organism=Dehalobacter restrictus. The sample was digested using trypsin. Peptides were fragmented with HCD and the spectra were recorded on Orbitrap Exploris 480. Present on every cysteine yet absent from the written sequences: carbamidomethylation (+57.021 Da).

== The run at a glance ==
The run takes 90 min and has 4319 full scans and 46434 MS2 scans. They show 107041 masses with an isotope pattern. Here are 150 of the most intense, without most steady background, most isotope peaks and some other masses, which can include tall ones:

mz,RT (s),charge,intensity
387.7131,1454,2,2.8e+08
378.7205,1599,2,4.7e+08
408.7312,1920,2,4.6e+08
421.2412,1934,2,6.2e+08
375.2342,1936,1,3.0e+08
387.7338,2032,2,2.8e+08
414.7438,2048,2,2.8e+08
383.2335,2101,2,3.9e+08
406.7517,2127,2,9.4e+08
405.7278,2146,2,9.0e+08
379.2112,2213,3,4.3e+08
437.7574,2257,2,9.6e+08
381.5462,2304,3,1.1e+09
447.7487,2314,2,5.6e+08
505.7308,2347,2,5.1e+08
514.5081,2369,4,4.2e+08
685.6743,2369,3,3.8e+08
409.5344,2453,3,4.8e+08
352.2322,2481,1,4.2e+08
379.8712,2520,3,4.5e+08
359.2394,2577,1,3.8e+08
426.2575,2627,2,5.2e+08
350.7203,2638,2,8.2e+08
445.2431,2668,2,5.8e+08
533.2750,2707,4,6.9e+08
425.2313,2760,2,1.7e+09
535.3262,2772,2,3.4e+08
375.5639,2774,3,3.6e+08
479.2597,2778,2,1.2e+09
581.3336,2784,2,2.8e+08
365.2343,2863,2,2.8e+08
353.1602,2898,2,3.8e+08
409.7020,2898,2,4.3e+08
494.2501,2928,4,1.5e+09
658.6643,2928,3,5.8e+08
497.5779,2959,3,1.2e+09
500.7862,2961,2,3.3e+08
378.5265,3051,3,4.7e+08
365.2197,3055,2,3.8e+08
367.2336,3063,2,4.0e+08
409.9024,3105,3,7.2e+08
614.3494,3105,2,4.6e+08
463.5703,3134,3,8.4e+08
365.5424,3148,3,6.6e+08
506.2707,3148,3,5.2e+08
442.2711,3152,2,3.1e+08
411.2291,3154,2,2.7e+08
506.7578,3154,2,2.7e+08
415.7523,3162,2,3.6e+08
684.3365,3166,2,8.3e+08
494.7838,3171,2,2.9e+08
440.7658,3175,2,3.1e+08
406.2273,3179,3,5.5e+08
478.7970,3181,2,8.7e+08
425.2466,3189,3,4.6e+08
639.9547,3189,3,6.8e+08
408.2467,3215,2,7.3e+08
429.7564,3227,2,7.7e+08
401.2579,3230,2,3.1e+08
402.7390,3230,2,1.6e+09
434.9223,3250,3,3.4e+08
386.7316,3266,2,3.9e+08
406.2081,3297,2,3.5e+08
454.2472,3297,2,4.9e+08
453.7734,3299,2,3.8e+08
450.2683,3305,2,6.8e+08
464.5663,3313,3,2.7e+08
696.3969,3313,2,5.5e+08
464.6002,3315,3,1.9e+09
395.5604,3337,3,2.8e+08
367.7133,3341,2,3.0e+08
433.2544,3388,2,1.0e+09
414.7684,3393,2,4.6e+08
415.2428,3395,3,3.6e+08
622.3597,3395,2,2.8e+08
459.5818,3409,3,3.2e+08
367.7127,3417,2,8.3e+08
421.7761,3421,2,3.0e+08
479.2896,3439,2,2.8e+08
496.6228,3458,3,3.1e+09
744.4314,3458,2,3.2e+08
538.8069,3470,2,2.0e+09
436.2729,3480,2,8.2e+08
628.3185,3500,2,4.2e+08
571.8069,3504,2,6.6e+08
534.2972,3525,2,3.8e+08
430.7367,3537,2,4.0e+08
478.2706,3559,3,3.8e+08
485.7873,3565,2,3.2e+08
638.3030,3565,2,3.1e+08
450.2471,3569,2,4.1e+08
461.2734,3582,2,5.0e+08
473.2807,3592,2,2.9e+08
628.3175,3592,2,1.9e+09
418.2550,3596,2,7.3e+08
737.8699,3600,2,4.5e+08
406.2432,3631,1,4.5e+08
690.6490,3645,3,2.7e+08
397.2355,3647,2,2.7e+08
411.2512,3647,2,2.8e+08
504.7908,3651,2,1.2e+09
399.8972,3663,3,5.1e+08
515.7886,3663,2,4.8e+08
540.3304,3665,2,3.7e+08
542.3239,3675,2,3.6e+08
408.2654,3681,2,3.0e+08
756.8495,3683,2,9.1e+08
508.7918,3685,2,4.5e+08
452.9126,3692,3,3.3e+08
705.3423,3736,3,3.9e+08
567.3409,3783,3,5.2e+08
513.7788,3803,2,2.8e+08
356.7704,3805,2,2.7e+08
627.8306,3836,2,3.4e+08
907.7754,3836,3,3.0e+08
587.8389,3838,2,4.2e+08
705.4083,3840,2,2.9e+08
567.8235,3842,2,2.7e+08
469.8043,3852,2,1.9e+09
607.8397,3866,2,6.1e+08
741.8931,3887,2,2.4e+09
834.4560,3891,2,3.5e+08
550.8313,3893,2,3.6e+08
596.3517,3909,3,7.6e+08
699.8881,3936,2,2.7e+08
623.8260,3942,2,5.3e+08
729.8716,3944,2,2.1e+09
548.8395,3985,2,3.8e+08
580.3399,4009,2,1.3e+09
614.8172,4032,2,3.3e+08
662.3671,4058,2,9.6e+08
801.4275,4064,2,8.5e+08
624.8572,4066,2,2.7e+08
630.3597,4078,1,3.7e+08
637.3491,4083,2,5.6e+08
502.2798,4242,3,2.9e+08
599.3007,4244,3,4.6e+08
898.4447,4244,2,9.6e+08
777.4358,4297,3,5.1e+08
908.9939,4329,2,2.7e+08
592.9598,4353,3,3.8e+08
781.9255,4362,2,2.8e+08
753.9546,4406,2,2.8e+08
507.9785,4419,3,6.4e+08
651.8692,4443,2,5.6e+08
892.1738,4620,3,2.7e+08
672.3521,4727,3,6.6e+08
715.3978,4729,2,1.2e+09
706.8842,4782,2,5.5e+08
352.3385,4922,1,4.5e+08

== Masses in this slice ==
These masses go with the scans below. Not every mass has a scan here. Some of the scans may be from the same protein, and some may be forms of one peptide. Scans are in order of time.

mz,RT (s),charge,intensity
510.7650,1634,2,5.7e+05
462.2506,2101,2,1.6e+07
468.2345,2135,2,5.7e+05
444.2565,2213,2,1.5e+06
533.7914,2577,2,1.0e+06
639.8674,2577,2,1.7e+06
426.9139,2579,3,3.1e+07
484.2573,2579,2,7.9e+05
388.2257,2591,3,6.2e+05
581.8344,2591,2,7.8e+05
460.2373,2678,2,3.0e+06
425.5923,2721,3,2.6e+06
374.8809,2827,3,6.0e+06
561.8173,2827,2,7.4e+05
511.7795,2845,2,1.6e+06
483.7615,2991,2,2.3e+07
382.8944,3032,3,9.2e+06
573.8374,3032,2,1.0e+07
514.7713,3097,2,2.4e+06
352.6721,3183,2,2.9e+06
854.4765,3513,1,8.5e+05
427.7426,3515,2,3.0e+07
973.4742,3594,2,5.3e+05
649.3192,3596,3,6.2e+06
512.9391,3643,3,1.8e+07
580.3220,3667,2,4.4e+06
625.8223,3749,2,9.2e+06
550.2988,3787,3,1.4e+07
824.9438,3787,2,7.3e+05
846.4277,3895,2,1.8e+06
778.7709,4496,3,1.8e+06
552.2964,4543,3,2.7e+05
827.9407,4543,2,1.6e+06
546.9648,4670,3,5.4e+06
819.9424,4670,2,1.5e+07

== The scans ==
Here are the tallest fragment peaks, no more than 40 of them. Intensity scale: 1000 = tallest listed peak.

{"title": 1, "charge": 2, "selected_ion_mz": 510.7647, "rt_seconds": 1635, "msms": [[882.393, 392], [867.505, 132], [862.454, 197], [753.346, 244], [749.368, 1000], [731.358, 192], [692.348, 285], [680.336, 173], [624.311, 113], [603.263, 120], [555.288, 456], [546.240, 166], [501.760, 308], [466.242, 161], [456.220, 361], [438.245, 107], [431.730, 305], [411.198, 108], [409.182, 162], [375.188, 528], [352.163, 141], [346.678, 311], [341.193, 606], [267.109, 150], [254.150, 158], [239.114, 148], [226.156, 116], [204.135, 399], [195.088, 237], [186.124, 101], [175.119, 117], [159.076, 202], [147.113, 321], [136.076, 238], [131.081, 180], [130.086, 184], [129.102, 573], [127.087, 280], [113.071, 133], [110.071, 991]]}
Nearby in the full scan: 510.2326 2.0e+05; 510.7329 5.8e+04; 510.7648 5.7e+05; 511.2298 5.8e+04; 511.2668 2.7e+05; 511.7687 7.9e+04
Leading candidate: no peptide assigned

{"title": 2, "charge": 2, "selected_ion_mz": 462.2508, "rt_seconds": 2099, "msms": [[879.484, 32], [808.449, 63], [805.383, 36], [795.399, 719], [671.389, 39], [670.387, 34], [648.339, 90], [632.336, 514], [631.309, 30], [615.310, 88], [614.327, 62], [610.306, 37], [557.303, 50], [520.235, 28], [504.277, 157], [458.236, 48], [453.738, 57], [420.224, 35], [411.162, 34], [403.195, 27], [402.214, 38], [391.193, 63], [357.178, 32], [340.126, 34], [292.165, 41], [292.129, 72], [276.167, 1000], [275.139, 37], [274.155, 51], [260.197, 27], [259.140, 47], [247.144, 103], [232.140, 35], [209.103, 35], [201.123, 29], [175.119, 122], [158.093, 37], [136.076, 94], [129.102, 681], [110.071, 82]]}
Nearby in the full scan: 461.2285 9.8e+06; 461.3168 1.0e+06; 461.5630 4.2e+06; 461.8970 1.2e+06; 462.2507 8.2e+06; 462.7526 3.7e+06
Leading candidate: KYQLDTR
ID confidence: 99%
From: Potassium:proton antiporter (GQ588_08725, A0A857DH99)
Peaks accounted for:
136.076 imm(Y)
158.093 y(1)-NH3
175.119 y(1)
259.140 y(2)-NH3
274.155 b(2)-H2O
275.139 b(2)-NH3
276.167 y(2)
292.129 YQ internal
292.165 b(2)
357.178 QLD internal
391.193 y(3)
402.214 b(3)-H2O
403.195 b(3)-NH3
420.224 b(3)
453.738 prec-NH3^2
504.277 y(4)
614.327 y(5)-H2O
615.310 y(5)-NH3
631.309 b(5)-NH3
632.336 y(5)
648.339 b(5)
795.399 y(6)

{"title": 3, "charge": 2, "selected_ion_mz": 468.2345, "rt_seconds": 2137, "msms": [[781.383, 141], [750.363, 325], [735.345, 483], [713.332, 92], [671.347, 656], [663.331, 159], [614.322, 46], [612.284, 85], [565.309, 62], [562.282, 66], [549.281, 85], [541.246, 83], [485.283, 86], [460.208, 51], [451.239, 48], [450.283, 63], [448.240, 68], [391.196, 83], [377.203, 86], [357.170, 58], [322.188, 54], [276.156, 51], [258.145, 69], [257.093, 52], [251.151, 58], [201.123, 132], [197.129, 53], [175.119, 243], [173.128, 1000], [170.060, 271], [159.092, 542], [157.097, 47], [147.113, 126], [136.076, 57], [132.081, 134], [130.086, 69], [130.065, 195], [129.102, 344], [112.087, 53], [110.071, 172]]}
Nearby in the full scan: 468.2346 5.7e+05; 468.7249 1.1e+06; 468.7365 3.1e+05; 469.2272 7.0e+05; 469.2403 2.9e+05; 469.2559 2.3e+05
Leading candidate: SIGEM(ox)QVR
ID confidence: 98%
From: Potassium:proton antiporter (GQ588_08725, A0A857DH99)
Peaks accounted for:
112.087 imm(R-NH3)
173.128 a(2)
175.119 y(1)
201.123 b(2)
258.145 b(3)
485.283 y(4)-CH4SO
549.281 y(4)
614.322 y(5)-CH4SO
671.347 y(6)-CH4SO
735.345 y(6)
Likely co-fragmented peptide: WSTNATEK [z=2] - y(1) 147.113, y(2) 276.156, y(3) 377.203, y(4) 448.240, y(5) 562.282, y(6) 663.331, y(7) 750.363

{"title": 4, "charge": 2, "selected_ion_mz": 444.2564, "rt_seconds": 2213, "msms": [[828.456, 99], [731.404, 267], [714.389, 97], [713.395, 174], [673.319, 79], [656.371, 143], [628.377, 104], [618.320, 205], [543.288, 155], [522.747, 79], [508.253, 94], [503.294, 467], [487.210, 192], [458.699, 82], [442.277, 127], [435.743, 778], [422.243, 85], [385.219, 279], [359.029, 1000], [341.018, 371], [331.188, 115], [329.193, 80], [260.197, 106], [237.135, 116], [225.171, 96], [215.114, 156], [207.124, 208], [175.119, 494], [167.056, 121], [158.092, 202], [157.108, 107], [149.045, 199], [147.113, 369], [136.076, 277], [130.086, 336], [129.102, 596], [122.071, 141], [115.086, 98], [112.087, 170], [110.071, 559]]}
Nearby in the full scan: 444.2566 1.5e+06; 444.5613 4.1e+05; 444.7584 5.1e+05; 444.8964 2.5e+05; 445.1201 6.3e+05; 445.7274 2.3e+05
Leading candidate: RLDGTLGR
ID confidence: 99%
From: 4-amino-4-deoxychorismate lyase (GQ588_04875, A0A857DHB6)
Peaks accounted for:
112.087 imm(R-NH3)
157.108 y(1)-H2O
158.092 y(1)-NH3
175.119 y(1)
215.114 y(2)-NH3
385.219 b(3)
435.743 prec-NH3^2
503.294 y(5)
543.288 b(5)
618.320 y(6)
628.377 a(6)
656.371 b(6)
713.395 b(7)
731.404 y(7)

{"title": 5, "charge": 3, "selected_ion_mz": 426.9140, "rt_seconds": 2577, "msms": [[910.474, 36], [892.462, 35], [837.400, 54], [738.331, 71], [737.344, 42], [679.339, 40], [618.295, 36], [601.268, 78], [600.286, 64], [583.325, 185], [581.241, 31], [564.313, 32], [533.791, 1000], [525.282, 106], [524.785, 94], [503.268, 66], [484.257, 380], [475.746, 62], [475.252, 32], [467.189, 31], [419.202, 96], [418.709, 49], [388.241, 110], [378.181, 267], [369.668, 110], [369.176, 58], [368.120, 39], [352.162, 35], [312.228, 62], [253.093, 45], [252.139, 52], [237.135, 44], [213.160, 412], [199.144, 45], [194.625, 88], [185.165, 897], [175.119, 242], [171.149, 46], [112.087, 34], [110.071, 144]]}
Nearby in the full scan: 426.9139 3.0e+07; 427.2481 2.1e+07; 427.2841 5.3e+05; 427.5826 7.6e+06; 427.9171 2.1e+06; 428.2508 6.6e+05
Leading candidate: LVVIVHDDGRR
ID confidence: 99%
From: Potassium:proton antiporter (GQ588_08725, A0A857DH99)
Peaks accounted for:
110.071 imm(H)
112.087 imm(R-NH3)
171.149 VV-CO internal
175.119 y(1)
185.165 a(2)
194.625 y(3)^2
199.144 VV internal
213.160 b(2)
237.135 VH internal
252.139 y(4)^2
253.093 HD internal
312.228 b(3)
352.162 VHD internal
368.120 HDD internal
369.176 y(6)-H2O^2
369.668 y(6)-NH3^2
378.181 y(6)^2
388.241 y(3)
418.709 y(7)-H2O^2
419.202 y(7)-NH3^2
467.189 VHDD internal
475.252 y(8)-H2O^2
475.746 y(8)-NH3^2
484.257 y(8)^2
503.268 y(4)
524.785 y(9)-H2O^2
525.282 y(9)-NH3^2
533.791 y(9)^2
583.325 y(10)^2
600.286 y(5)-H2O
601.268 y(5)-NH3
618.295 y(5)
737.344 y(6)-H2O
738.331 y(6)-NH3
837.400 y(7)-NH3

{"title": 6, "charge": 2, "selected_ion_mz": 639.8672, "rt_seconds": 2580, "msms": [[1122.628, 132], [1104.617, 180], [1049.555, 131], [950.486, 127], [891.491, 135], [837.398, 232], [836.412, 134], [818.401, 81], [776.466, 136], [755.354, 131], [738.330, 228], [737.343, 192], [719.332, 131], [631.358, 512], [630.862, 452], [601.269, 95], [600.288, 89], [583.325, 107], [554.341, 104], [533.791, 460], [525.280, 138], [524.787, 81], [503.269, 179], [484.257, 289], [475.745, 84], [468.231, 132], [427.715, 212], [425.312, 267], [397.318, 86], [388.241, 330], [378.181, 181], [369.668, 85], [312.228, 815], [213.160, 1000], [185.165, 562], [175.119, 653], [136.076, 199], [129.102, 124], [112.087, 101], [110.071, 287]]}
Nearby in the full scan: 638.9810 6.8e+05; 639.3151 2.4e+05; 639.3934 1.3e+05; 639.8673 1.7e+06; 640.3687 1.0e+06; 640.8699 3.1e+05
Same neutral mass as scan 5, at another charge and at about the same time. The peaks in common include scan 5's b(3), y(1), y(3), y(4), y(6)^2, y(8)^2, y(9)^2 and y(10)^2.
Leading candidate: LVVIVHDDGRR
ID confidence: 99%
From: Potassium:proton antiporter (GQ588_08725, A0A857DH99)
Peaks accounted for:
110.071 imm(H)
112.087 imm(R-NH3)
175.119 y(1)
185.165 a(2)
213.160 b(2)
312.228 b(3)
369.668 y(6)-NH3^2
378.181 y(6)^2
388.241 y(3)
397.318 a(4)
425.312 b(4)
427.715 y(7)^2
475.745 y(8)-NH3^2
484.257 y(8)^2
503.269 y(4)
524.787 y(9)-H2O^2
525.280 y(9)-NH3^2
533.791 y(9)^2
583.325 y(10)^2
600.288 y(5)-H2O
601.269 y(5)-NH3
630.862 prec-H2O^2
631.358 prec-NH3^2
737.343 y(6)-H2O
738.330 y(6)-NH3
755.354 y(6)
776.466 b(7)
836.412 y(7)-H2O
837.398 y(7)-NH3
891.491 b(8)
950.486 y(8)-NH3
1049.555 y(9)-NH3
1104.617 b(10)

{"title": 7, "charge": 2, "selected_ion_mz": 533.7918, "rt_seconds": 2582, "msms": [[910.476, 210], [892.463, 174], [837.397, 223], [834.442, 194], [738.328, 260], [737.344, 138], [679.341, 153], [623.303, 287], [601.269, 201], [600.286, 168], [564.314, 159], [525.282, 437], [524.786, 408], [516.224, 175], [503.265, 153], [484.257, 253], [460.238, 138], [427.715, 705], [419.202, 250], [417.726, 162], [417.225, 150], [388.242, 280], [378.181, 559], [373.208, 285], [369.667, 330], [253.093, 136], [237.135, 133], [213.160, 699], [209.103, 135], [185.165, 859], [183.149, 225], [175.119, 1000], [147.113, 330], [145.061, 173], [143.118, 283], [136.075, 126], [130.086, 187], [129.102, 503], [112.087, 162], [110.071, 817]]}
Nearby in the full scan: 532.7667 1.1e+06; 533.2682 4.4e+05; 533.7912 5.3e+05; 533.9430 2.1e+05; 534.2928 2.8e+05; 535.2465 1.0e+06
Relative to scan 6, the neutral mass is about 212.15 Da lighter. The two peak together, so the shorter may have broken off the longer in the ion source. Shared peaks include that scan's y(1), y(3), y(4), y(6)^2, y(7)^2 and y(8)^2. Shifted by that mass: scan 6's b(4) to 213.160 (b(2) here), b(7) to 564.314 (b(5) here), b(8) to 679.341 (b(6) here), b(10) to 892.463 (b(8) here).
Leading candidate: VIVHDDGRR
ID confidence: 99%
From: Potassium:proton antiporter (GQ588_08725, A0A857DH99)
Peaks accounted for:
110.071 imm(H)
112.087 imm(R-NH3)
175.119 y(1)
185.165 a(2)
213.160 b(2)
237.135 VH internal
253.093 HD internal
369.667 y(6)-NH3^2
378.181 y(6)^2
388.242 y(3)
419.202 y(7)-NH3^2
427.715 y(7)^2
484.257 y(8)^2
503.265 y(4)
524.786 prec-H2O^2
525.282 prec-NH3^2
564.314 b(5)
600.286 y(5)-H2O
601.269 y(5)-NH3
679.341 b(6)
737.344 y(6)-H2O
738.328 y(6)-NH3
837.397 y(7)-NH3
892.463 b(8)

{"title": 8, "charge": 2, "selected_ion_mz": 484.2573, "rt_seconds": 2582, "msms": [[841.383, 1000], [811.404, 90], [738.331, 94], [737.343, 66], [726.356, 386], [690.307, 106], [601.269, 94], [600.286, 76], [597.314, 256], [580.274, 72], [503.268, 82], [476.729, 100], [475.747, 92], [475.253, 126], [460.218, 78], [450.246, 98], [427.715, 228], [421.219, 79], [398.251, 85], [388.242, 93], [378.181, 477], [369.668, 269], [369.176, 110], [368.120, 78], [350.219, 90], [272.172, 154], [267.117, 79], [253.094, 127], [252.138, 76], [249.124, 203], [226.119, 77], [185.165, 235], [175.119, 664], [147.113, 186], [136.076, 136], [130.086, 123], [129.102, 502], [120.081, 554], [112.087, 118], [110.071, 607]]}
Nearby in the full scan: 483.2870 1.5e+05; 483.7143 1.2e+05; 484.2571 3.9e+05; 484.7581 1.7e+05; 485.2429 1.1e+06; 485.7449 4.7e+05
Relative to scan 7, the neutral mass is about 99.07 Da lighter. The two peak together, so the shorter may have broken off the longer in the ion source. Shared peaks include scan 7's y(1), y(3), y(4), y(6)^2 and y(7)^2. Moved by the same mass: that scan's b(6) to 580.274 (b(5) here).
Leading candidate: IVHDDGRR
ID confidence: 99%
From: Potassium:proton antiporter (GQ588_08725, A0A857DH99)
Peaks accounted for:
110.071 imm(H)
112.087 imm(R-NH3)
175.119 y(1)
185.165 a(2)
252.138 y(4)^2
253.094 HD internal
350.219 b(3)
368.120 HDD internal
369.176 y(6)-H2O^2
369.668 y(6)-NH3^2
378.181 y(6)^2
388.242 y(3)
427.715 y(7)^2
475.253 prec-H2O^2
475.747 prec-NH3^2
503.268 y(4)
580.274 b(5)
600.286 y(5)-H2O
601.269 y(5)-NH3
737.343 y(6)-H2O
738.331 y(6)-NH3

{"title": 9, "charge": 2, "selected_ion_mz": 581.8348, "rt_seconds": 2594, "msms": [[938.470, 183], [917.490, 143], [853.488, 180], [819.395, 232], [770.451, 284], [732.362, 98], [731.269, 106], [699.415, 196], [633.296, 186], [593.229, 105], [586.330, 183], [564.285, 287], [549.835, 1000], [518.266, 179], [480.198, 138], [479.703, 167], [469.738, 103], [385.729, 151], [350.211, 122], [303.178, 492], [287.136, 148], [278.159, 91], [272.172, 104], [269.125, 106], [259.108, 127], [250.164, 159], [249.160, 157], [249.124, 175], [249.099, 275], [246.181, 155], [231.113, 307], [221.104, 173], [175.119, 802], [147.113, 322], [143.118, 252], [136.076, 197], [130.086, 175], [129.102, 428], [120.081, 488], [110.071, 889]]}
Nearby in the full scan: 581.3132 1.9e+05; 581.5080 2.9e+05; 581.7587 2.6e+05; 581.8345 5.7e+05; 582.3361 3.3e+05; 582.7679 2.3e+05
Leading candidate: RTGGTIIAM(ox)VK
ID confidence: 99%
From: Potassium:proton antiporter (GQ588_08725, A0A857DH99)
Peaks accounted for:
129.102 y(1)-H2O
130.086 y(1)-NH3
147.113 y(1)
246.181 y(2)
350.211 b(7)^2
385.729 b(8)^2
549.835 prec-CH4SO^2
586.330 b(6)
699.415 b(7)
770.451 b(8)
853.488 b(9)-CH4SO
917.490 b(9)

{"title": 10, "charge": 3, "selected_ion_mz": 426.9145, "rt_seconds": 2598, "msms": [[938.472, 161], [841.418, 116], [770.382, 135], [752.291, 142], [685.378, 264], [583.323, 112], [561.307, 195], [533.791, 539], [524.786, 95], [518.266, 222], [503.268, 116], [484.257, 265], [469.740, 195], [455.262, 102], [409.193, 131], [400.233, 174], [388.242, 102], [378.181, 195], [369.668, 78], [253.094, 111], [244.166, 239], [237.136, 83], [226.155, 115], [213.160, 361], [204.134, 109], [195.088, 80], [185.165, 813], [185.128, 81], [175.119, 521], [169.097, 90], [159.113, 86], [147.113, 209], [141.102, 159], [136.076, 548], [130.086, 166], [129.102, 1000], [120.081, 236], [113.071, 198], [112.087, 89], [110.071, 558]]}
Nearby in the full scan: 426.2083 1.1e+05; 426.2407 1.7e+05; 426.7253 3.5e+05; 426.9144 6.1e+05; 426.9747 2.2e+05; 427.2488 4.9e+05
The same precursor as scan 5 and at about the same time. Shared peaks include that scan's b(2), y(1), y(3), y(4), y(6)^2, y(8)^2, y(9)^2 and y(10)^2.
Leading candidate: LVVIVHDDGRR
ID confidence: 99%
From: Potassium:proton antiporter (GQ588_08725, A0A857DH99)
Peaks accounted for:
110.071 imm(H)
112.087 imm(R-NH3)
175.119 y(1)
185.165 a(2)
213.160 b(2)
237.136 VH internal
253.094 HD internal
369.668 y(6)-NH3^2
378.181 y(6)^2
388.242 y(3)
484.257 y(8)^2
503.268 y(4)
524.786 y(9)-H2O^2
533.791 y(9)^2
583.323 y(10)^2

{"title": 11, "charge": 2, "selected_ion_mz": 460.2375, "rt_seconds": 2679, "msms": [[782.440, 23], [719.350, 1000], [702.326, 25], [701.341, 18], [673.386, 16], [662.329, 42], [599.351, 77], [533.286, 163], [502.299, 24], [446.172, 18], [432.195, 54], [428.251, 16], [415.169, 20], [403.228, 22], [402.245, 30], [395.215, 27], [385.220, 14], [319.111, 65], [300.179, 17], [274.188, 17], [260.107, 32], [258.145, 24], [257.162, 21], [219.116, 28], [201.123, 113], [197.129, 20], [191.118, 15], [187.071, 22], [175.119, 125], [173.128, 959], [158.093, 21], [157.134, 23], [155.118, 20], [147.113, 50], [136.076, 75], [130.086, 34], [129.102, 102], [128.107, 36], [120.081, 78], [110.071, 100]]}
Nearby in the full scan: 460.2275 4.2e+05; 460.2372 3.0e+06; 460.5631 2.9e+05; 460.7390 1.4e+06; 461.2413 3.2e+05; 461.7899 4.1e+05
Against scan 3, the neutral mass is about 15.99 Da lighter. The peaks in common include that scan's b(2), b(3) and y(1). Moved by the same mass: scan 3's y(4) to 533.286, y(6) to 719.350.
Leading candidate: SIGEMQVR
ID confidence: 99%
From: Potassium:proton antiporter (GQ588_08725, A0A857DH99)
Peaks accounted for:
158.093 y(1)-NH3
173.128 a(2)
175.119 y(1)
187.071 GE internal
201.123 b(2)
257.162 y(2)-NH3
258.145 b(3)
260.107 MQ internal
274.188 y(2)
385.220 y(3)-NH3
402.245 y(3)
446.172 GEMQ internal
533.286 y(4)
662.329 y(5)
701.341 y(6)-H2O
702.326 y(6)-NH3
719.350 y(6)

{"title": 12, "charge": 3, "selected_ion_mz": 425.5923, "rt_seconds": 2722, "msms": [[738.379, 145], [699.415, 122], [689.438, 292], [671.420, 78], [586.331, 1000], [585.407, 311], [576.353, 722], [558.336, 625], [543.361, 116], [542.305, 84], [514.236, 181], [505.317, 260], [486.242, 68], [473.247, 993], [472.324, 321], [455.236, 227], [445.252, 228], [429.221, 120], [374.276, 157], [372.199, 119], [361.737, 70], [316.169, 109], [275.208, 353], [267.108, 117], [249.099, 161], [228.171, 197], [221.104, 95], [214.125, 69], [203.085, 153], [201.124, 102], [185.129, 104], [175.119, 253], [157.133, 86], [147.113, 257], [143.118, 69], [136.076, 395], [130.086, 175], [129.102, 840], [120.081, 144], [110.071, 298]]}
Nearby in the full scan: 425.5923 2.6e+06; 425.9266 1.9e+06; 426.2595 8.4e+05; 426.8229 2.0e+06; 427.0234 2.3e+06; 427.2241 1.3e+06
Compared with scan 9, the neutral mass is about 112.10 Da heavier. The peaks in common include that scan's b(6), b(7) and y(1).
Leading candidate: RTGGTIIAMVKK
ID confidence: 99%
From: Potassium:proton antiporter (GQ588_08725, A0A857DH99)
Peaks accounted for:
129.102 y(1)-H2O
130.086 y(1)-NH3
147.113 y(1)
157.133 IA-CO internal
185.129 IA internal
203.085 AM internal
228.171 VK internal
275.208 y(2)
316.169 IAM internal
372.199 b(4)
374.276 y(3)
445.252 a(5)
455.236 b(5)-H2O
473.247 b(5)
505.317 y(4)
558.336 a(6)
576.353 y(5)
586.331 b(6)
671.420 a(7)
689.438 y(6)
699.415 b(7)

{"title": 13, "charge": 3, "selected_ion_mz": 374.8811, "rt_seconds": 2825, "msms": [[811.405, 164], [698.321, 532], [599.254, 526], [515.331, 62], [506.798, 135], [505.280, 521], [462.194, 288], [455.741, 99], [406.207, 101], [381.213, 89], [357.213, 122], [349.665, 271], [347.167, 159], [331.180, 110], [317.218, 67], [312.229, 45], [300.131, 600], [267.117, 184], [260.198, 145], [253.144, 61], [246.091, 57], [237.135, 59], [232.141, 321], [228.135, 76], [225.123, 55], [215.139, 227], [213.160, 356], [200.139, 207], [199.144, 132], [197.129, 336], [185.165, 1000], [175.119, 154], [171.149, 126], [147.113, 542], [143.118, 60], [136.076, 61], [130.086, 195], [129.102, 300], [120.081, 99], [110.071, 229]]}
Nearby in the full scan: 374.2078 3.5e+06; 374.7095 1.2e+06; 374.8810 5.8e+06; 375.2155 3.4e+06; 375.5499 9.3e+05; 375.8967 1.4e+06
Compared with scan 6, this peptide measures about 156.10 Da lighter. The peaks in common include scan 6's b(2), b(3) and y(1). Moved by the same mass, divided by the ion's charge: scan 6's y(3) to 232.141 (y(2) here), y(4) to 347.167 (y(3) here), y(6) to 599.254 (y(5) here), y(6)^2 to 300.131 (y(5)^2 here), y(7)^2 to 349.665 (y(6)^2 here).
Leading candidate: LVVIVHDDGR
ID confidence: 99%
From: Potassium:proton antiporter (GQ588_08725, A0A857DH99)
Peaks accounted for:
110.071 imm(H)
171.149 VV-CO internal
175.119 y(1)
185.165 a(2)
199.144 VV internal
213.160 b(2)
232.141 y(2)
237.135 VH internal
300.131 y(5)^2
312.229 b(3)
347.167 y(3)
349.665 y(6)^2
406.207 y(7)^2
455.741 y(8)^2
462.194 y(4)
505.280 y(9)^2
599.254 y(5)
698.321 y(6)
811.405 y(7)

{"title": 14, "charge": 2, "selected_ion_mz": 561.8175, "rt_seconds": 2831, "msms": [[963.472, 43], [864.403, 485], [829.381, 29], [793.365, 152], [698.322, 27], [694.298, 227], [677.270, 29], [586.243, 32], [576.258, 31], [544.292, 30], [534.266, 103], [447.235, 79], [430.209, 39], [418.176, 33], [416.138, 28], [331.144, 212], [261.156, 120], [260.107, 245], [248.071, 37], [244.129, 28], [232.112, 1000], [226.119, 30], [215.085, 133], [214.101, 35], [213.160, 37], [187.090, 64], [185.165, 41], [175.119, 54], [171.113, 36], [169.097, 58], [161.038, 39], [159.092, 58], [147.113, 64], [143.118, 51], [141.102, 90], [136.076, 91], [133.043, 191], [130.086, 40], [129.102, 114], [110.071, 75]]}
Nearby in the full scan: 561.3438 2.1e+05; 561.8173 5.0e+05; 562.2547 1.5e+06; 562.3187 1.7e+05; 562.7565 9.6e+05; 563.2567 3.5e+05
Same neutral mass as scan 13, in a different charge state and at about the same time. Recurring here: scan 13's b(2), y(1) and y(6).
Leading candidate: LVVIVHDDGR
ID confidence: 90%
From: Potassium:proton antiporter (GQ588_08725, A0A857DH99)
Peaks accounted for:
110.071 imm(H)
175.119 y(1)
185.165 a(2)
213.160 b(2)
447.235 y(8)-NH3^2
698.322 y(6)

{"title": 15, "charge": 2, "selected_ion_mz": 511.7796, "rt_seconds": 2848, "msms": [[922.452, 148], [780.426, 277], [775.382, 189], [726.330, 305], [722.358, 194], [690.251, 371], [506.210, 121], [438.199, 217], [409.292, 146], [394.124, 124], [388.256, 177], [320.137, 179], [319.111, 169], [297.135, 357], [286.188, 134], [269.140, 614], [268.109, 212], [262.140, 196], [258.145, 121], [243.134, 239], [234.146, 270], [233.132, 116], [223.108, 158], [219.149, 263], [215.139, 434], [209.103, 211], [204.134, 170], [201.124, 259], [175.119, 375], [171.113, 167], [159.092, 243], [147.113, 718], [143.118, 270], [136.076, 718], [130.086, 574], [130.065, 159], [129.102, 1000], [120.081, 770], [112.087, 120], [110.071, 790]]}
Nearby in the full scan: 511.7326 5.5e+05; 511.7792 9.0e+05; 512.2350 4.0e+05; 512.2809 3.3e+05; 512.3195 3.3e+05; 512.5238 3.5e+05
Leading candidate: IETGAYAIGK
ID confidence: 90%
From: Potassium:proton antiporter (GQ588_08725, A0A857DH99)
Peaks accounted for:
129.102 y(1)-H2O
130.086 y(1)-NH3
136.076 imm(Y)
147.113 y(1)
204.134 y(2)
215.139 a(2)
243.134 b(2)
388.256 y(4)
780.426 y(8)

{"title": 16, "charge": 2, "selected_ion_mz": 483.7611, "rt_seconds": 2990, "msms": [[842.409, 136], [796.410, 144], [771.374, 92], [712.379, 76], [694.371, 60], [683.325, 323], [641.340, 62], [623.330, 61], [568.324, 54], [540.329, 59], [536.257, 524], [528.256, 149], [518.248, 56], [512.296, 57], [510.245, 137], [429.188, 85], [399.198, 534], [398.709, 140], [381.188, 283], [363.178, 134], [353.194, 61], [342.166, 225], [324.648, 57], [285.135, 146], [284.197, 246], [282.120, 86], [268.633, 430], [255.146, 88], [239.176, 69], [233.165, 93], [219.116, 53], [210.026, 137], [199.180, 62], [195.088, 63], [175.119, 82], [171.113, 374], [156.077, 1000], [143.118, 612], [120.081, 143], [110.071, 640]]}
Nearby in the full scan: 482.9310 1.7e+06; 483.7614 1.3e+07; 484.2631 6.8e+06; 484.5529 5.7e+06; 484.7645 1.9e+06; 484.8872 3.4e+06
Leading candidate: GLLFHGSVH
ID confidence: 99%
From: Potassium:proton antiporter (GQ588_08725, A0A857DH99)
Peaks accounted for:
110.071 imm(H)
120.081 imm(F)
143.118 a(2)
156.077 y(1)
171.113 b(2)
195.088 HG internal
255.146 y(2)
268.633 y(5)^2
282.120 HGS internal
284.197 b(3)
285.135 FH internal
342.166 y(6)^2
381.188 y(4)-H2O
398.709 y(7)^2
399.198 y(4)
429.188 FHGS internal
518.248 y(5)-H2O
536.257 y(5)
540.329 a(5)
568.324 b(5)
683.325 y(6)
694.371 b(7)-H2O
712.379 b(7)
796.410 y(7)

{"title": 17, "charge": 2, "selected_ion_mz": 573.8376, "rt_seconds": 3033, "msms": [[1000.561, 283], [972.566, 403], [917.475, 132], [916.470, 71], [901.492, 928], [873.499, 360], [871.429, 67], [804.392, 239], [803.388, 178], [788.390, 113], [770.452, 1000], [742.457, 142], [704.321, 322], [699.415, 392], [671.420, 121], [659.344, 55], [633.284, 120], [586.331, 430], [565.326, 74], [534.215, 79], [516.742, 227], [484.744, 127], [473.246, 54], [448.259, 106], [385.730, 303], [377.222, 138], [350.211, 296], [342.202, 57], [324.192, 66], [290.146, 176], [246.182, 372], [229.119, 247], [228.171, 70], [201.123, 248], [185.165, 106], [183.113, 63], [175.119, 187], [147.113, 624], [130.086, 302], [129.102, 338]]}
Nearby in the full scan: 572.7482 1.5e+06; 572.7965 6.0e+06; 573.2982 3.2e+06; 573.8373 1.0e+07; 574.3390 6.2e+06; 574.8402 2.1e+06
Compared with scan 9, this peptide measures about 15.99 Da lighter. Shared peaks include scan 9's b(6), b(7), b(7)^2, b(8), b(8)^2, y(1) and y(2). Shifted by that mass: scan 9's b(9) to 901.492.
Leading candidate: RTGGTIIAMVK
ID confidence: 99%
From: Potassium:proton antiporter (GQ588_08725, A0A857DH99)
Peaks accounted for:
129.102 y(1)-H2O
130.086 y(1)-NH3
147.113 y(1)
228.171 y(2)-H2O
246.182 y(2)
350.211 b(7)^2
377.222 y(3)
385.730 b(8)^2
448.259 y(4)
473.246 b(5)
565.326 prec-NH3^2
586.331 b(6)
671.420 a(7)
699.415 b(7)
742.457 a(8)
770.452 b(8)
873.499 a(9)
901.492 b(9)
972.566 a(10)
1000.561 b(10)
Likely co-fragmented peptide: EVIVAVEDDR [z=2] - y(1) 175.119, b(2) 229.119, y(2) 290.146, b(3) 342.202, y(4) 534.215, y(5) 633.284, y(6) 704.321, y(7) 803.388, y(8) 916.470

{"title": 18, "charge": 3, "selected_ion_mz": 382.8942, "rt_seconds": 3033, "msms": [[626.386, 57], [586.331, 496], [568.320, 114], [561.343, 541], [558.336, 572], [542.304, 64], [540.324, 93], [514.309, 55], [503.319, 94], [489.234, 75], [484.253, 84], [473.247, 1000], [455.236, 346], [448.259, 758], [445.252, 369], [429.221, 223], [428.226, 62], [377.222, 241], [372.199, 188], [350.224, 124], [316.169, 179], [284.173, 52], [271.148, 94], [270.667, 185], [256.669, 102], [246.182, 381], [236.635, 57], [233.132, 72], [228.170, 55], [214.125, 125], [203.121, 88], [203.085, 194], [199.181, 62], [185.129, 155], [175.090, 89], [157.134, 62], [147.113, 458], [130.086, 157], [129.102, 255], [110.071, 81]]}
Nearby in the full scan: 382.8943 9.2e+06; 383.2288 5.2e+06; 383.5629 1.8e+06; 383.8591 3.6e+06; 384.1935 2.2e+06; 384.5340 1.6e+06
Same neutral mass as scan 17, in a different charge state and at about the same time. Recurring here: that scan's b(5), b(6), y(1), y(2), y(3) and y(4).
Leading candidate: RTGGTIIAMVK
ID confidence: 99%
From: Potassium:proton antiporter (GQ588_08725, A0A857DH99)
Peaks accounted for:
129.102 y(1)-H2O
130.086 y(1)-NH3
147.113 y(1)
157.134 IA-CO internal
175.090 AM-CO internal
185.129 IA internal
203.085 AM internal
228.170 y(2)-H2O
246.182 y(2)
316.169 IAM internal
372.199 b(4)
377.222 y(3)
445.252 a(5)
448.259 y(4)
455.236 b(5)-H2O
473.247 b(5)
558.336 a(6)
561.343 y(5)
568.320 b(6)-H2O
586.331 b(6)

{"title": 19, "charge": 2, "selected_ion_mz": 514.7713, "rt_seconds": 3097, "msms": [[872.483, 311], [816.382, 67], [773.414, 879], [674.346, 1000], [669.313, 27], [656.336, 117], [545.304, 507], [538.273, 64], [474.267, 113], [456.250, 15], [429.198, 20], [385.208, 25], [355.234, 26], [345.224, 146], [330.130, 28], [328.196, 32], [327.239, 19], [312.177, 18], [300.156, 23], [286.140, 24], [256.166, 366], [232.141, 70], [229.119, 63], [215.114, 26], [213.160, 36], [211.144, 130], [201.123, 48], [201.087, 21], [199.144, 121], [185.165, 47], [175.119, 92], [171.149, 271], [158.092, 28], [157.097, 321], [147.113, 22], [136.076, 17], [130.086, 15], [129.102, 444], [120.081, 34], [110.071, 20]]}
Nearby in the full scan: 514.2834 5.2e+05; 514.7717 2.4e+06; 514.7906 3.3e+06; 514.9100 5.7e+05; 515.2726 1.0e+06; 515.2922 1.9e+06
Leading candidate: VLFMPEHR
ID confidence: 90%
From: 4-amino-4-deoxychorismate lyase (GQ588_04875, A0A857DHB6)
Peaks accounted for:
110.071 imm(H)
120.081 imm(F)
158.092 y(1)-NH3
175.119 y(1)
185.165 a(2)
213.160 b(2)
312.177 y(2)
538.273 y(4)
669.313 y(5)
816.382 y(6)
Likely co-fragmented peptide: GVVVEAELGR [z=2] - b(2) 157.097, y(2) 232.141, b(3) 256.166, y(3) 345.224, b(4) 355.234, y(4) 474.267, y(5) 545.304, y(6) 674.346, y(7) 773.414, y(8) 872.483

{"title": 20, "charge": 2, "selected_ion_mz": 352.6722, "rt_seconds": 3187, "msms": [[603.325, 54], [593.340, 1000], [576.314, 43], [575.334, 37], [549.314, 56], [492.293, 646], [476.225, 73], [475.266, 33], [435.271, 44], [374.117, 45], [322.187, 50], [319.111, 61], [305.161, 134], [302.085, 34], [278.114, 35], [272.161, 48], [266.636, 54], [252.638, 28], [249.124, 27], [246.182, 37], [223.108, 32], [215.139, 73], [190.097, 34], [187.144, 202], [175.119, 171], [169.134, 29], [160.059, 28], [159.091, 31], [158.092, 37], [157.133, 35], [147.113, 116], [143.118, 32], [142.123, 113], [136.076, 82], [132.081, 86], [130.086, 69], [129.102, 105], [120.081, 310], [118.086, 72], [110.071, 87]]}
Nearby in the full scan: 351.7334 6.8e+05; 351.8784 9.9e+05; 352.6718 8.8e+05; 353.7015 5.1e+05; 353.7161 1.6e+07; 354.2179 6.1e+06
Leading candidate: no peptide assigned

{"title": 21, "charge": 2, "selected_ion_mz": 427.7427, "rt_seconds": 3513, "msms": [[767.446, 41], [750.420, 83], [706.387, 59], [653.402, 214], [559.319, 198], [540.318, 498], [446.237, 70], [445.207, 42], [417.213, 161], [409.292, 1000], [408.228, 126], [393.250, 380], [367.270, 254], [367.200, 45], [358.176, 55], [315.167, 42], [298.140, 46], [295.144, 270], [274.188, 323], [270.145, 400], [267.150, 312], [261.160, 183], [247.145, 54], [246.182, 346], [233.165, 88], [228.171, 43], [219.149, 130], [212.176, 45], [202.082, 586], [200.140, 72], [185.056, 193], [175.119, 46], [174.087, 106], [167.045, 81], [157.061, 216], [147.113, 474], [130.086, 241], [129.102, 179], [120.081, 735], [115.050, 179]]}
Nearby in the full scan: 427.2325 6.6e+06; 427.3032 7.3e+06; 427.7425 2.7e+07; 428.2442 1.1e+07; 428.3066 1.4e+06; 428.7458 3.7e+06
Leading candidate: SNIFFVK
ID confidence: 99%
From: 4-amino-4-deoxychorismate lyase (GQ588_04875, A0A857DHB6)
Peaks accounted for:
120.081 imm(F)
129.102 y(1)-H2O
130.086 y(1)-NH3
147.113 y(1)
174.087 a(2)
185.056 b(2)-NH3
202.082 b(2)
219.149 FV-CO internal
228.171 y(2)-H2O
233.165 IF-CO internal
246.182 y(2)
247.145 FV internal
261.160 IF internal
298.140 b(3)-NH3
315.167 b(3)
393.250 y(3)
445.207 b(4)-NH3
540.318 y(4)
653.402 y(5)
750.420 y(6)-NH3
767.446 y(6)
Likely co-fragmented peptide: FFIGDVR [z=2] - y(1) 175.119, y(2) 274.188, b(2) 295.144, b(3) 408.228, y(4) 446.237, y(5) 559.319, y(6) 706.387

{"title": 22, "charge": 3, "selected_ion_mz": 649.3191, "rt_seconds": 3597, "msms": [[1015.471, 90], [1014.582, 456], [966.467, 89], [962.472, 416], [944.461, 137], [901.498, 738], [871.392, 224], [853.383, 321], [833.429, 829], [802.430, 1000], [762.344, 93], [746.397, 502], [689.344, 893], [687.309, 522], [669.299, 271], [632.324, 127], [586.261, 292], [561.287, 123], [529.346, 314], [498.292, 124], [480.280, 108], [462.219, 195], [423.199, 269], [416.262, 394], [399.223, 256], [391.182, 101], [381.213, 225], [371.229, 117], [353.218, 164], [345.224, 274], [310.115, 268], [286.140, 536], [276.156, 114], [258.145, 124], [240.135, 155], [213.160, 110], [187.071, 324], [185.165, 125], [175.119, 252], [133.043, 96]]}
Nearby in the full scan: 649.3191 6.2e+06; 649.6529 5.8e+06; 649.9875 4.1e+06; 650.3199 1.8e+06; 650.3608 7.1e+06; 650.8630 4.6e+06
Leading candidate: DGHLYTPSLESGCLAGIR
ID confidence: 99%
From: 4-amino-4-deoxychorismate lyase (GQ588_04875, A0A857DHB6)
Peaks accounted for:
133.043 imm(C(cam))
175.119 y(1)
286.140 TPS internal
310.115 b(3)
345.224 y(3)
399.223 TPSL internal
416.262 y(4)
423.199 b(4)
529.346 y(5)
586.261 b(5)
669.299 b(6)-H2O
687.309 b(6)
746.397 y(7)
833.429 y(8)
853.383 b(8)-H2O
871.392 b(8)
944.461 y(9)-H2O
962.472 y(9)
966.467 b(9)-H2O

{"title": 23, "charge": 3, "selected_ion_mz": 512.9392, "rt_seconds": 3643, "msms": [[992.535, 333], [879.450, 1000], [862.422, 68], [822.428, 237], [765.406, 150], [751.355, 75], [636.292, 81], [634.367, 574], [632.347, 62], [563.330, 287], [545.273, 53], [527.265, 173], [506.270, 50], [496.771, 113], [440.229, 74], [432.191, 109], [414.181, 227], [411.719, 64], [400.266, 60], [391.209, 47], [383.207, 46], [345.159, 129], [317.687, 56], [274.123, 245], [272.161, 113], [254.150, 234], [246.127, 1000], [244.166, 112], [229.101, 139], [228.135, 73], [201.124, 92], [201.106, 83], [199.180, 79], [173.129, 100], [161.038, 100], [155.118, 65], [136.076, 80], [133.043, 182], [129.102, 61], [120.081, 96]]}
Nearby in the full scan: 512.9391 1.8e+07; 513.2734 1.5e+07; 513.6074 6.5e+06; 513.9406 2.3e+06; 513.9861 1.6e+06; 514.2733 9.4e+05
Leading candidate: CIASILGGMAYRPK
ID confidence: 99%
From: Potassium:proton antiporter (GQ588_08725, A0A857DH99)
Peaks accounted for:
129.102 y(1)-H2O
133.043 a(1)
136.076 imm(Y)
173.129 SI-CO internal
201.124 SI internal
228.135 LGG internal
244.166 y(2)
246.127 a(2)
254.150 IAS-H2O internal
272.161 IAS internal
274.123 b(2)
317.687 y(5)^2
345.159 b(3)
383.207 y(6)^2
391.209 AYR internal
400.266 y(3)
411.719 y(7)^2
414.181 b(4)-H2O
432.191 b(4)
440.229 y(8)^2
496.771 y(9)^2
527.265 b(5)-H2O
545.273 b(5)
563.330 y(4)
632.347 y(12)^2
634.367 y(5)
765.406 y(6)
822.428 y(7)
862.422 y(8)-NH3
879.450 y(8)
992.535 y(9)

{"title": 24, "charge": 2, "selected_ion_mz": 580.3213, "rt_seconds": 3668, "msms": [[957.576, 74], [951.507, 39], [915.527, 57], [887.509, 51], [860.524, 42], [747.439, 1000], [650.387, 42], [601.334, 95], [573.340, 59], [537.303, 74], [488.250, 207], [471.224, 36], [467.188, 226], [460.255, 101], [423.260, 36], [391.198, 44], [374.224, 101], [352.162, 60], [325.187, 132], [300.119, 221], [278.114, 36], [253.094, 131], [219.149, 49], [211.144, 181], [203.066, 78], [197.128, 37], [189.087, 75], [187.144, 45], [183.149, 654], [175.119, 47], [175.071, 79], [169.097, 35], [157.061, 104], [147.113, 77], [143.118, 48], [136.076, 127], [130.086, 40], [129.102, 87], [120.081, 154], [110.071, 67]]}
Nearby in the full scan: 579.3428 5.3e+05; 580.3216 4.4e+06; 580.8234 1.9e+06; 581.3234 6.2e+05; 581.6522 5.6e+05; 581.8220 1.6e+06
Leading candidate: SDPIPLNYIK
ID confidence: 99%
From: 4-amino-4-deoxychorismate lyase (GQ588_04875, A0A857DHB6)
Peaks accounted for:
129.102 y(1)-H2O
130.086 y(1)-NH3
136.076 imm(Y)
147.113 y(1)
175.071 a(2)
183.149 PI-CO internal
203.066 b(2)
211.144 PI internal
278.114 NY internal
300.119 b(3)
325.187 PLN internal
374.224 y(6)^2
391.198 LNY internal
423.260 y(3)
488.250 PLNY internal
537.303 y(4)
601.334 PLNYI internal
650.387 y(5)
747.439 y(6)
860.524 y(7)
957.576 y(8)

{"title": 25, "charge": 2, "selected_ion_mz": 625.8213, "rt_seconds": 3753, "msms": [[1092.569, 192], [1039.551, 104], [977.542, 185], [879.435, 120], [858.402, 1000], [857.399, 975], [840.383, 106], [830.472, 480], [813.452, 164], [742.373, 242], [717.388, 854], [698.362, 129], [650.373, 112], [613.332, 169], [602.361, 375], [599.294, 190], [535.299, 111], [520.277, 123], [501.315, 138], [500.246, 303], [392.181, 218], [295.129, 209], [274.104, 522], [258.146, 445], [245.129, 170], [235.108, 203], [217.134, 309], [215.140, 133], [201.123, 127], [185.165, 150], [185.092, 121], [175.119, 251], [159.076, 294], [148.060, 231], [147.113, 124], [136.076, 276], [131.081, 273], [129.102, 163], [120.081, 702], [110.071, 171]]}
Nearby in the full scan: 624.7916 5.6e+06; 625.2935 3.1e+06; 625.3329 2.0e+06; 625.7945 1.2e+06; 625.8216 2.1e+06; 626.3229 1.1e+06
Leading candidate: SADFLDTAAALR
ID confidence: 99%
From: 4-amino-4-deoxychorismate lyase (GQ588_04875, A0A857DHB6)
Peaks accounted for:
120.081 imm(F)
131.081 a(2)
159.076 b(2)
175.119 y(1)
274.104 b(3)
501.315 y(5)
602.361 y(6)
717.388 y(7)
813.452 y(8)-NH3
830.472 y(8)
977.542 y(9)
1092.569 y(10)

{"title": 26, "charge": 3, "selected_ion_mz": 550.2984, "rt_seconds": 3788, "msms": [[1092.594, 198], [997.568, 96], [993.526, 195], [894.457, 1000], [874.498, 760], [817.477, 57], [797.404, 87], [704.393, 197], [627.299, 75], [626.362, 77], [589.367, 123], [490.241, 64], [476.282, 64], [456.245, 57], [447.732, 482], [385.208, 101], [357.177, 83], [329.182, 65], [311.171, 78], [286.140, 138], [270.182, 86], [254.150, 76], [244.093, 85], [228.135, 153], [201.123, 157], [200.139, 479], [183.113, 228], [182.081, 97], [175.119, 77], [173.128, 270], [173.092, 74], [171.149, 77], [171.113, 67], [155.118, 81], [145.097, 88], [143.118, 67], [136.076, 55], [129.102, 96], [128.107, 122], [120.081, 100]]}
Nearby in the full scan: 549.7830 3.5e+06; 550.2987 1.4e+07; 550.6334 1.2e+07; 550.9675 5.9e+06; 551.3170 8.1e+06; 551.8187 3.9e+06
Leading candidate: VTADGIVVPGLHWER
ID confidence: 99%
From: 4-amino-4-deoxychorismate lyase (GQ588_04875, A0A857DHB6)
Peaks accounted for:
143.118 GI-CO internal
145.097 TA-CO internal
171.113 GI internal
173.092 TA internal
173.128 a(2)
175.119 y(1)
183.113 b(2)-H2O
201.123 b(2)
244.093 ADG internal
254.150 b(3)-H2O
270.182 GIV internal
286.140 DGI internal
357.177 ADGI internal
385.208 DGIV internal
447.732 y(7)^2
490.241 y(3)
627.299 y(4)
797.404 y(6)
894.457 y(7)
993.526 y(8)
1092.594 y(9)

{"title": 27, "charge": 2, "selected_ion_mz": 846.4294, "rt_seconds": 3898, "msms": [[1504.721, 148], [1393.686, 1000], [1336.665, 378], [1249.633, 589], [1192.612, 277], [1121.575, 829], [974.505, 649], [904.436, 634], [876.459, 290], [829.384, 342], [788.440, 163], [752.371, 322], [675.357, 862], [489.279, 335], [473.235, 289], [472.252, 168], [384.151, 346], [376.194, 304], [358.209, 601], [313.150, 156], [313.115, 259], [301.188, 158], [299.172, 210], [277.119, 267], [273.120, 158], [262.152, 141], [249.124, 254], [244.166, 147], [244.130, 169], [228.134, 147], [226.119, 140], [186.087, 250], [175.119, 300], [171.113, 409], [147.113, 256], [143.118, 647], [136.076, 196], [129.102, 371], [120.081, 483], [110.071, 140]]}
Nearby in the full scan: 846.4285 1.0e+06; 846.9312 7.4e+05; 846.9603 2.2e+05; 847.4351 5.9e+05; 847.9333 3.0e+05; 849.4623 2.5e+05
Leading candidate: AVQGSGAFEGIWLNSR
ID confidence: 99%
From: 4-amino-4-deoxychorismate lyase (GQ588_04875, A0A857DHB6)
Peaks accounted for:
120.081 imm(F)
143.118 a(2)
171.113 b(2)
175.119 y(1)
186.087 QG internal
228.134 VQ internal
249.124 FE-CO internal
262.152 y(2)
273.120 QGS internal
277.119 FE internal
299.172 b(3)
376.194 y(3)
472.252 y(4)-NH3
489.279 y(4)
675.357 y(5)
752.371 y(14)-H2O^2
788.440 y(6)
829.384 b(9)-H2O
974.505 y(8)
1121.575 y(9)
1192.612 y(10)
1249.633 y(11)
1336.665 y(12)
1393.686 y(13)
1504.721 y(14)-NH3

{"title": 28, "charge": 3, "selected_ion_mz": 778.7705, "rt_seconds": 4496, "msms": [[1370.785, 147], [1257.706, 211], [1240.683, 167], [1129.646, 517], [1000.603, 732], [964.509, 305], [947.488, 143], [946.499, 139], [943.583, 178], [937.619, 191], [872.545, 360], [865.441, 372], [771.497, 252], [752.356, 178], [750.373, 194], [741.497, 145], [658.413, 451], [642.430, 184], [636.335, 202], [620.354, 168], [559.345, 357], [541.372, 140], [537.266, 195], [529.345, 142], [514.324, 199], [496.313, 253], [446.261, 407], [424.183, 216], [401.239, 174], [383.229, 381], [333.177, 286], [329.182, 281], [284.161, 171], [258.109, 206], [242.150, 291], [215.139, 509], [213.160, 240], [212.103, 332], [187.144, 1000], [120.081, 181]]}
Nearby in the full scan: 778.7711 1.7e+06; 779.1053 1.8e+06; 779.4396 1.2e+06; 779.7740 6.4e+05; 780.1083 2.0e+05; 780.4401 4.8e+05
Leading candidate: TINPNPDIVLQEGATIVILGEK
ID confidence: 99%
From: Potassium:proton antiporter (GQ588_08725, A0A857DH99)
Peaks accounted for:
187.144 a(2)
212.103 NP internal
213.160 IV internal
215.139 b(2)
242.150 LQ internal
258.109 QE internal
329.182 b(3)
333.177 y(3)
424.183 PNPD internal
446.261 y(4)
537.266 PNPDI internal
559.345 y(5)
620.354 y(12)-H2O^2
636.335 PNPDIV internal
658.413 y(6)
752.356 b(7)
771.497 y(7)
865.441 b(8)
872.545 y(8)
943.583 y(9)
946.499 b(9)-H2O
947.488 b(9)-NH3
964.509 b(9)
1000.603 y(10)
1129.646 y(11)
1240.683 y(12)-NH3
1257.706 y(12)
1370.785 y(13)

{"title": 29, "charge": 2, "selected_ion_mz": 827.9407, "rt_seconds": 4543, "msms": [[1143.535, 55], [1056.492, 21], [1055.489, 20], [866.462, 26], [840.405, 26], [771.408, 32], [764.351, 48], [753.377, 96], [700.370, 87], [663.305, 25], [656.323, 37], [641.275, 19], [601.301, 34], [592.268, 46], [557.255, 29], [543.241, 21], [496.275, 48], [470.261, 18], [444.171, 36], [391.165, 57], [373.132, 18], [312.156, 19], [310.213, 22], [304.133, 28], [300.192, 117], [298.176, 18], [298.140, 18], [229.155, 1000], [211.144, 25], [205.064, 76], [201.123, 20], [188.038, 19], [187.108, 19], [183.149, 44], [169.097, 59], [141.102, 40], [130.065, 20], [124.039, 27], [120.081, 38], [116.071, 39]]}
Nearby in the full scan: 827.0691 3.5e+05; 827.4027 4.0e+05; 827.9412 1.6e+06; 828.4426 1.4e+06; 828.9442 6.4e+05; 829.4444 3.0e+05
Leading candidate: GM(ox)VSPLVADAADIVAPI
ID confidence: 99%
Peaks accounted for:
141.102 AP-CO internal
169.097 AP internal
187.108 VS internal
205.064 b(2)
211.144 y(2)-H2O
229.155 y(2)
298.176 SPL internal
300.192 y(3)
304.133 b(3)
310.213 PLV internal
391.165 b(4)
496.275 PLVAD internal
601.301 b(6)
700.370 b(7)
771.408 b(8)
866.462 y(9)-H2O
1143.535 b(12)

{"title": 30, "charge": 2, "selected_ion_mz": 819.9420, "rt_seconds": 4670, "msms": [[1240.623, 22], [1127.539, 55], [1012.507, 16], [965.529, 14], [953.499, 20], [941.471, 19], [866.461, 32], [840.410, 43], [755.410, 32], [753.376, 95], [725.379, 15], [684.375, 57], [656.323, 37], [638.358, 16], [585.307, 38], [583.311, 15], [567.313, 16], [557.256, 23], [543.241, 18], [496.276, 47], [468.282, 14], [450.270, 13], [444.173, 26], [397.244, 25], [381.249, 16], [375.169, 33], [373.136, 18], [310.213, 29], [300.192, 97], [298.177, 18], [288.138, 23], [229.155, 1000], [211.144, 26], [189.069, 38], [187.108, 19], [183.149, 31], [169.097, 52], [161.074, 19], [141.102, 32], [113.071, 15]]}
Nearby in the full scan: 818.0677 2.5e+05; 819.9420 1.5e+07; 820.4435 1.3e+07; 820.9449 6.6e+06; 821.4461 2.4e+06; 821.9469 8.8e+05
Against scan 29, this peptide measures about 16.00 Da lighter. Recurring here: that scan's y(2) and y(3). Moved by the same mass: that scan's b(2) to 189.069, b(3) to 288.138, b(4) to 375.169, b(6) to 585.307, b(7) to 684.375.
Leading candidate: GMVSPLVADAADIVAPI
ID confidence: 99%
Peaks accounted for:
141.102 AP-CO internal
161.074 a(2)
169.097 AP internal
187.108 VS internal
189.069 b(2)
211.144 y(2)-H2O
229.155 y(2)
288.138 b(3)
298.177 SPL internal
300.192 y(3)
310.213 PLV internal
373.136 DAAD internal
375.169 b(4)
381.249 y(4)-H2O
397.244 VSPL internal
496.276 PLVAD internal
567.313 PLVADA internal
585.307 b(6)
684.375 b(7)
755.410 b(8)
866.461 y(9)-H2O
941.471 b(10)
1012.507 b(11)
1127.539 b(12)
1240.623 b(13)

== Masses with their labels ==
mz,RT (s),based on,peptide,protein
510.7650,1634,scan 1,unknown,-
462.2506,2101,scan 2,KYQLDTR,Potassium:proton antiporter (A0A857DH99)
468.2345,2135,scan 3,SIGEM(ox)QVR,Potassium:proton antiporter (A0A857DH99)
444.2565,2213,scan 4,RLDGTLGR,4-amino-4-deoxychorismate lyase (A0A857DHB6)
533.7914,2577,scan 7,VIVHDDGRR,Potassium:proton antiporter (A0A857DH99)
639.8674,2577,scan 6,LVVIVHDDGRR,Potassium:proton antiporter (A0A857DH99)
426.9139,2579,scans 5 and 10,LVVIVHDDGRR,Potassium:proton antiporter (A0A857DH99)
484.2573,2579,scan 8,IVHDDGRR,Potassium:proton antiporter (A0A857DH99)
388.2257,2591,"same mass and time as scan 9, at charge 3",RTGGTIIAM(ox)VK,Potassium:proton antiporter (A0A857DH99)
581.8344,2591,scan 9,RTGGTIIAM(ox)VK,Potassium:proton antiporter (A0A857DH99)
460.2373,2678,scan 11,SIGEMQVR,Potassium:proton antiporter (A0A857DH99)
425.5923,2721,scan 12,RTGGTIIAMVKK,Potassium:proton antiporter (A0A857DH99)
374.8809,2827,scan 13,LVVIVHDDGR,Potassium:proton antiporter (A0A857DH99)
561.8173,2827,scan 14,LVVIVHDDGR,Potassium:proton antiporter (A0A857DH99)
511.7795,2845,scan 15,IETGAYAIGK,Potassium:proton antiporter (A0A857DH99)
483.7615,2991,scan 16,GLLFHGSVH,Potassium:proton antiporter (A0A857DH99)
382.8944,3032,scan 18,RTGGTIIAMVK,Potassium:proton antiporter (A0A857DH99)
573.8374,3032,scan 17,RTGGTIIAMVK,Potassium:proton antiporter (A0A857DH99)
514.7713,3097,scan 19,VLFMPEHR,4-amino-4-deoxychorismate lyase (A0A857DHB6)
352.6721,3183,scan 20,unknown,-
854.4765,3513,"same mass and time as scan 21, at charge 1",SNIFFVK,4-amino-4-deoxychorismate lyase (A0A857DHB6)
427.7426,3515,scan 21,SNIFFVK,4-amino-4-deoxychorismate lyase (A0A857DHB6)
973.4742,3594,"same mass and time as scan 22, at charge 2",DGHLYTPSLESGCLAGIR,4-amino-4-deoxychorismate lyase (A0A857DHB6)
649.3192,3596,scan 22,DGHLYTPSLESGCLAGIR,4-amino-4-deoxychorismate lyase (A0A857DHB6)
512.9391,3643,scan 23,CIASILGGMAYRPK,Potassium:proton antiporter (A0A857DH99)
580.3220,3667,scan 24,SDPIPLNYIK,4-amino-4-deoxychorismate lyase (A0A857DHB6)
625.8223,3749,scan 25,SADFLDTAAALR,4-amino-4-deoxychorismate lyase (A0A857DHB6)
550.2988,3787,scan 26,VTADGIVVPGLHWER,4-amino-4-deoxychorismate lyase (A0A857DHB6)
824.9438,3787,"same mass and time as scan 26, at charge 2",VTADGIVVPGLHWER,4-amino-4-deoxychorismate lyase (A0A857DHB6)
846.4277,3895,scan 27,AVQGSGAFEGIWLNSR,4-amino-4-deoxychorismate lyase (A0A857DHB6)
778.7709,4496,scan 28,TINPNPDIVLQEGATIVILGEK,Potassium:proton antiporter (A0A857DH99)
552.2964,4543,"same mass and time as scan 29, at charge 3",GM(ox)VSPLVADAADIVAPI,-
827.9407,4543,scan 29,GM(ox)VSPLVADAADIVAPI,-
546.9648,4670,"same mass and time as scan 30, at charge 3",GMVSPLVADAADIVAPI,-
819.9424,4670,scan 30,GMVSPLVADAADIVAPI,-

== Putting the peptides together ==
- Scans 2, 3, 5, 6, 7, 8, 9, 10, 11, 12, 13, 14, 15, 16, 17, 18, 23 and 28: 12 peptides of Potassium:proton antiporter (GQ588_08725, A0A857DH99). These scans cover residues 15-21, 26-36, 62-75, 94-111, 113-124, 129-150 and 158-166 of its 166 residues.
- Scans 4, 19, 21, 22, 24, 25, 26 and 27: 8 peptides of 4-amino-4-deoxychorismate lyase (GQ588_04875, A0A857DHB6). These scans cover residues 25-39, 121-166, 175-199 and 251-258 of its 264 residues.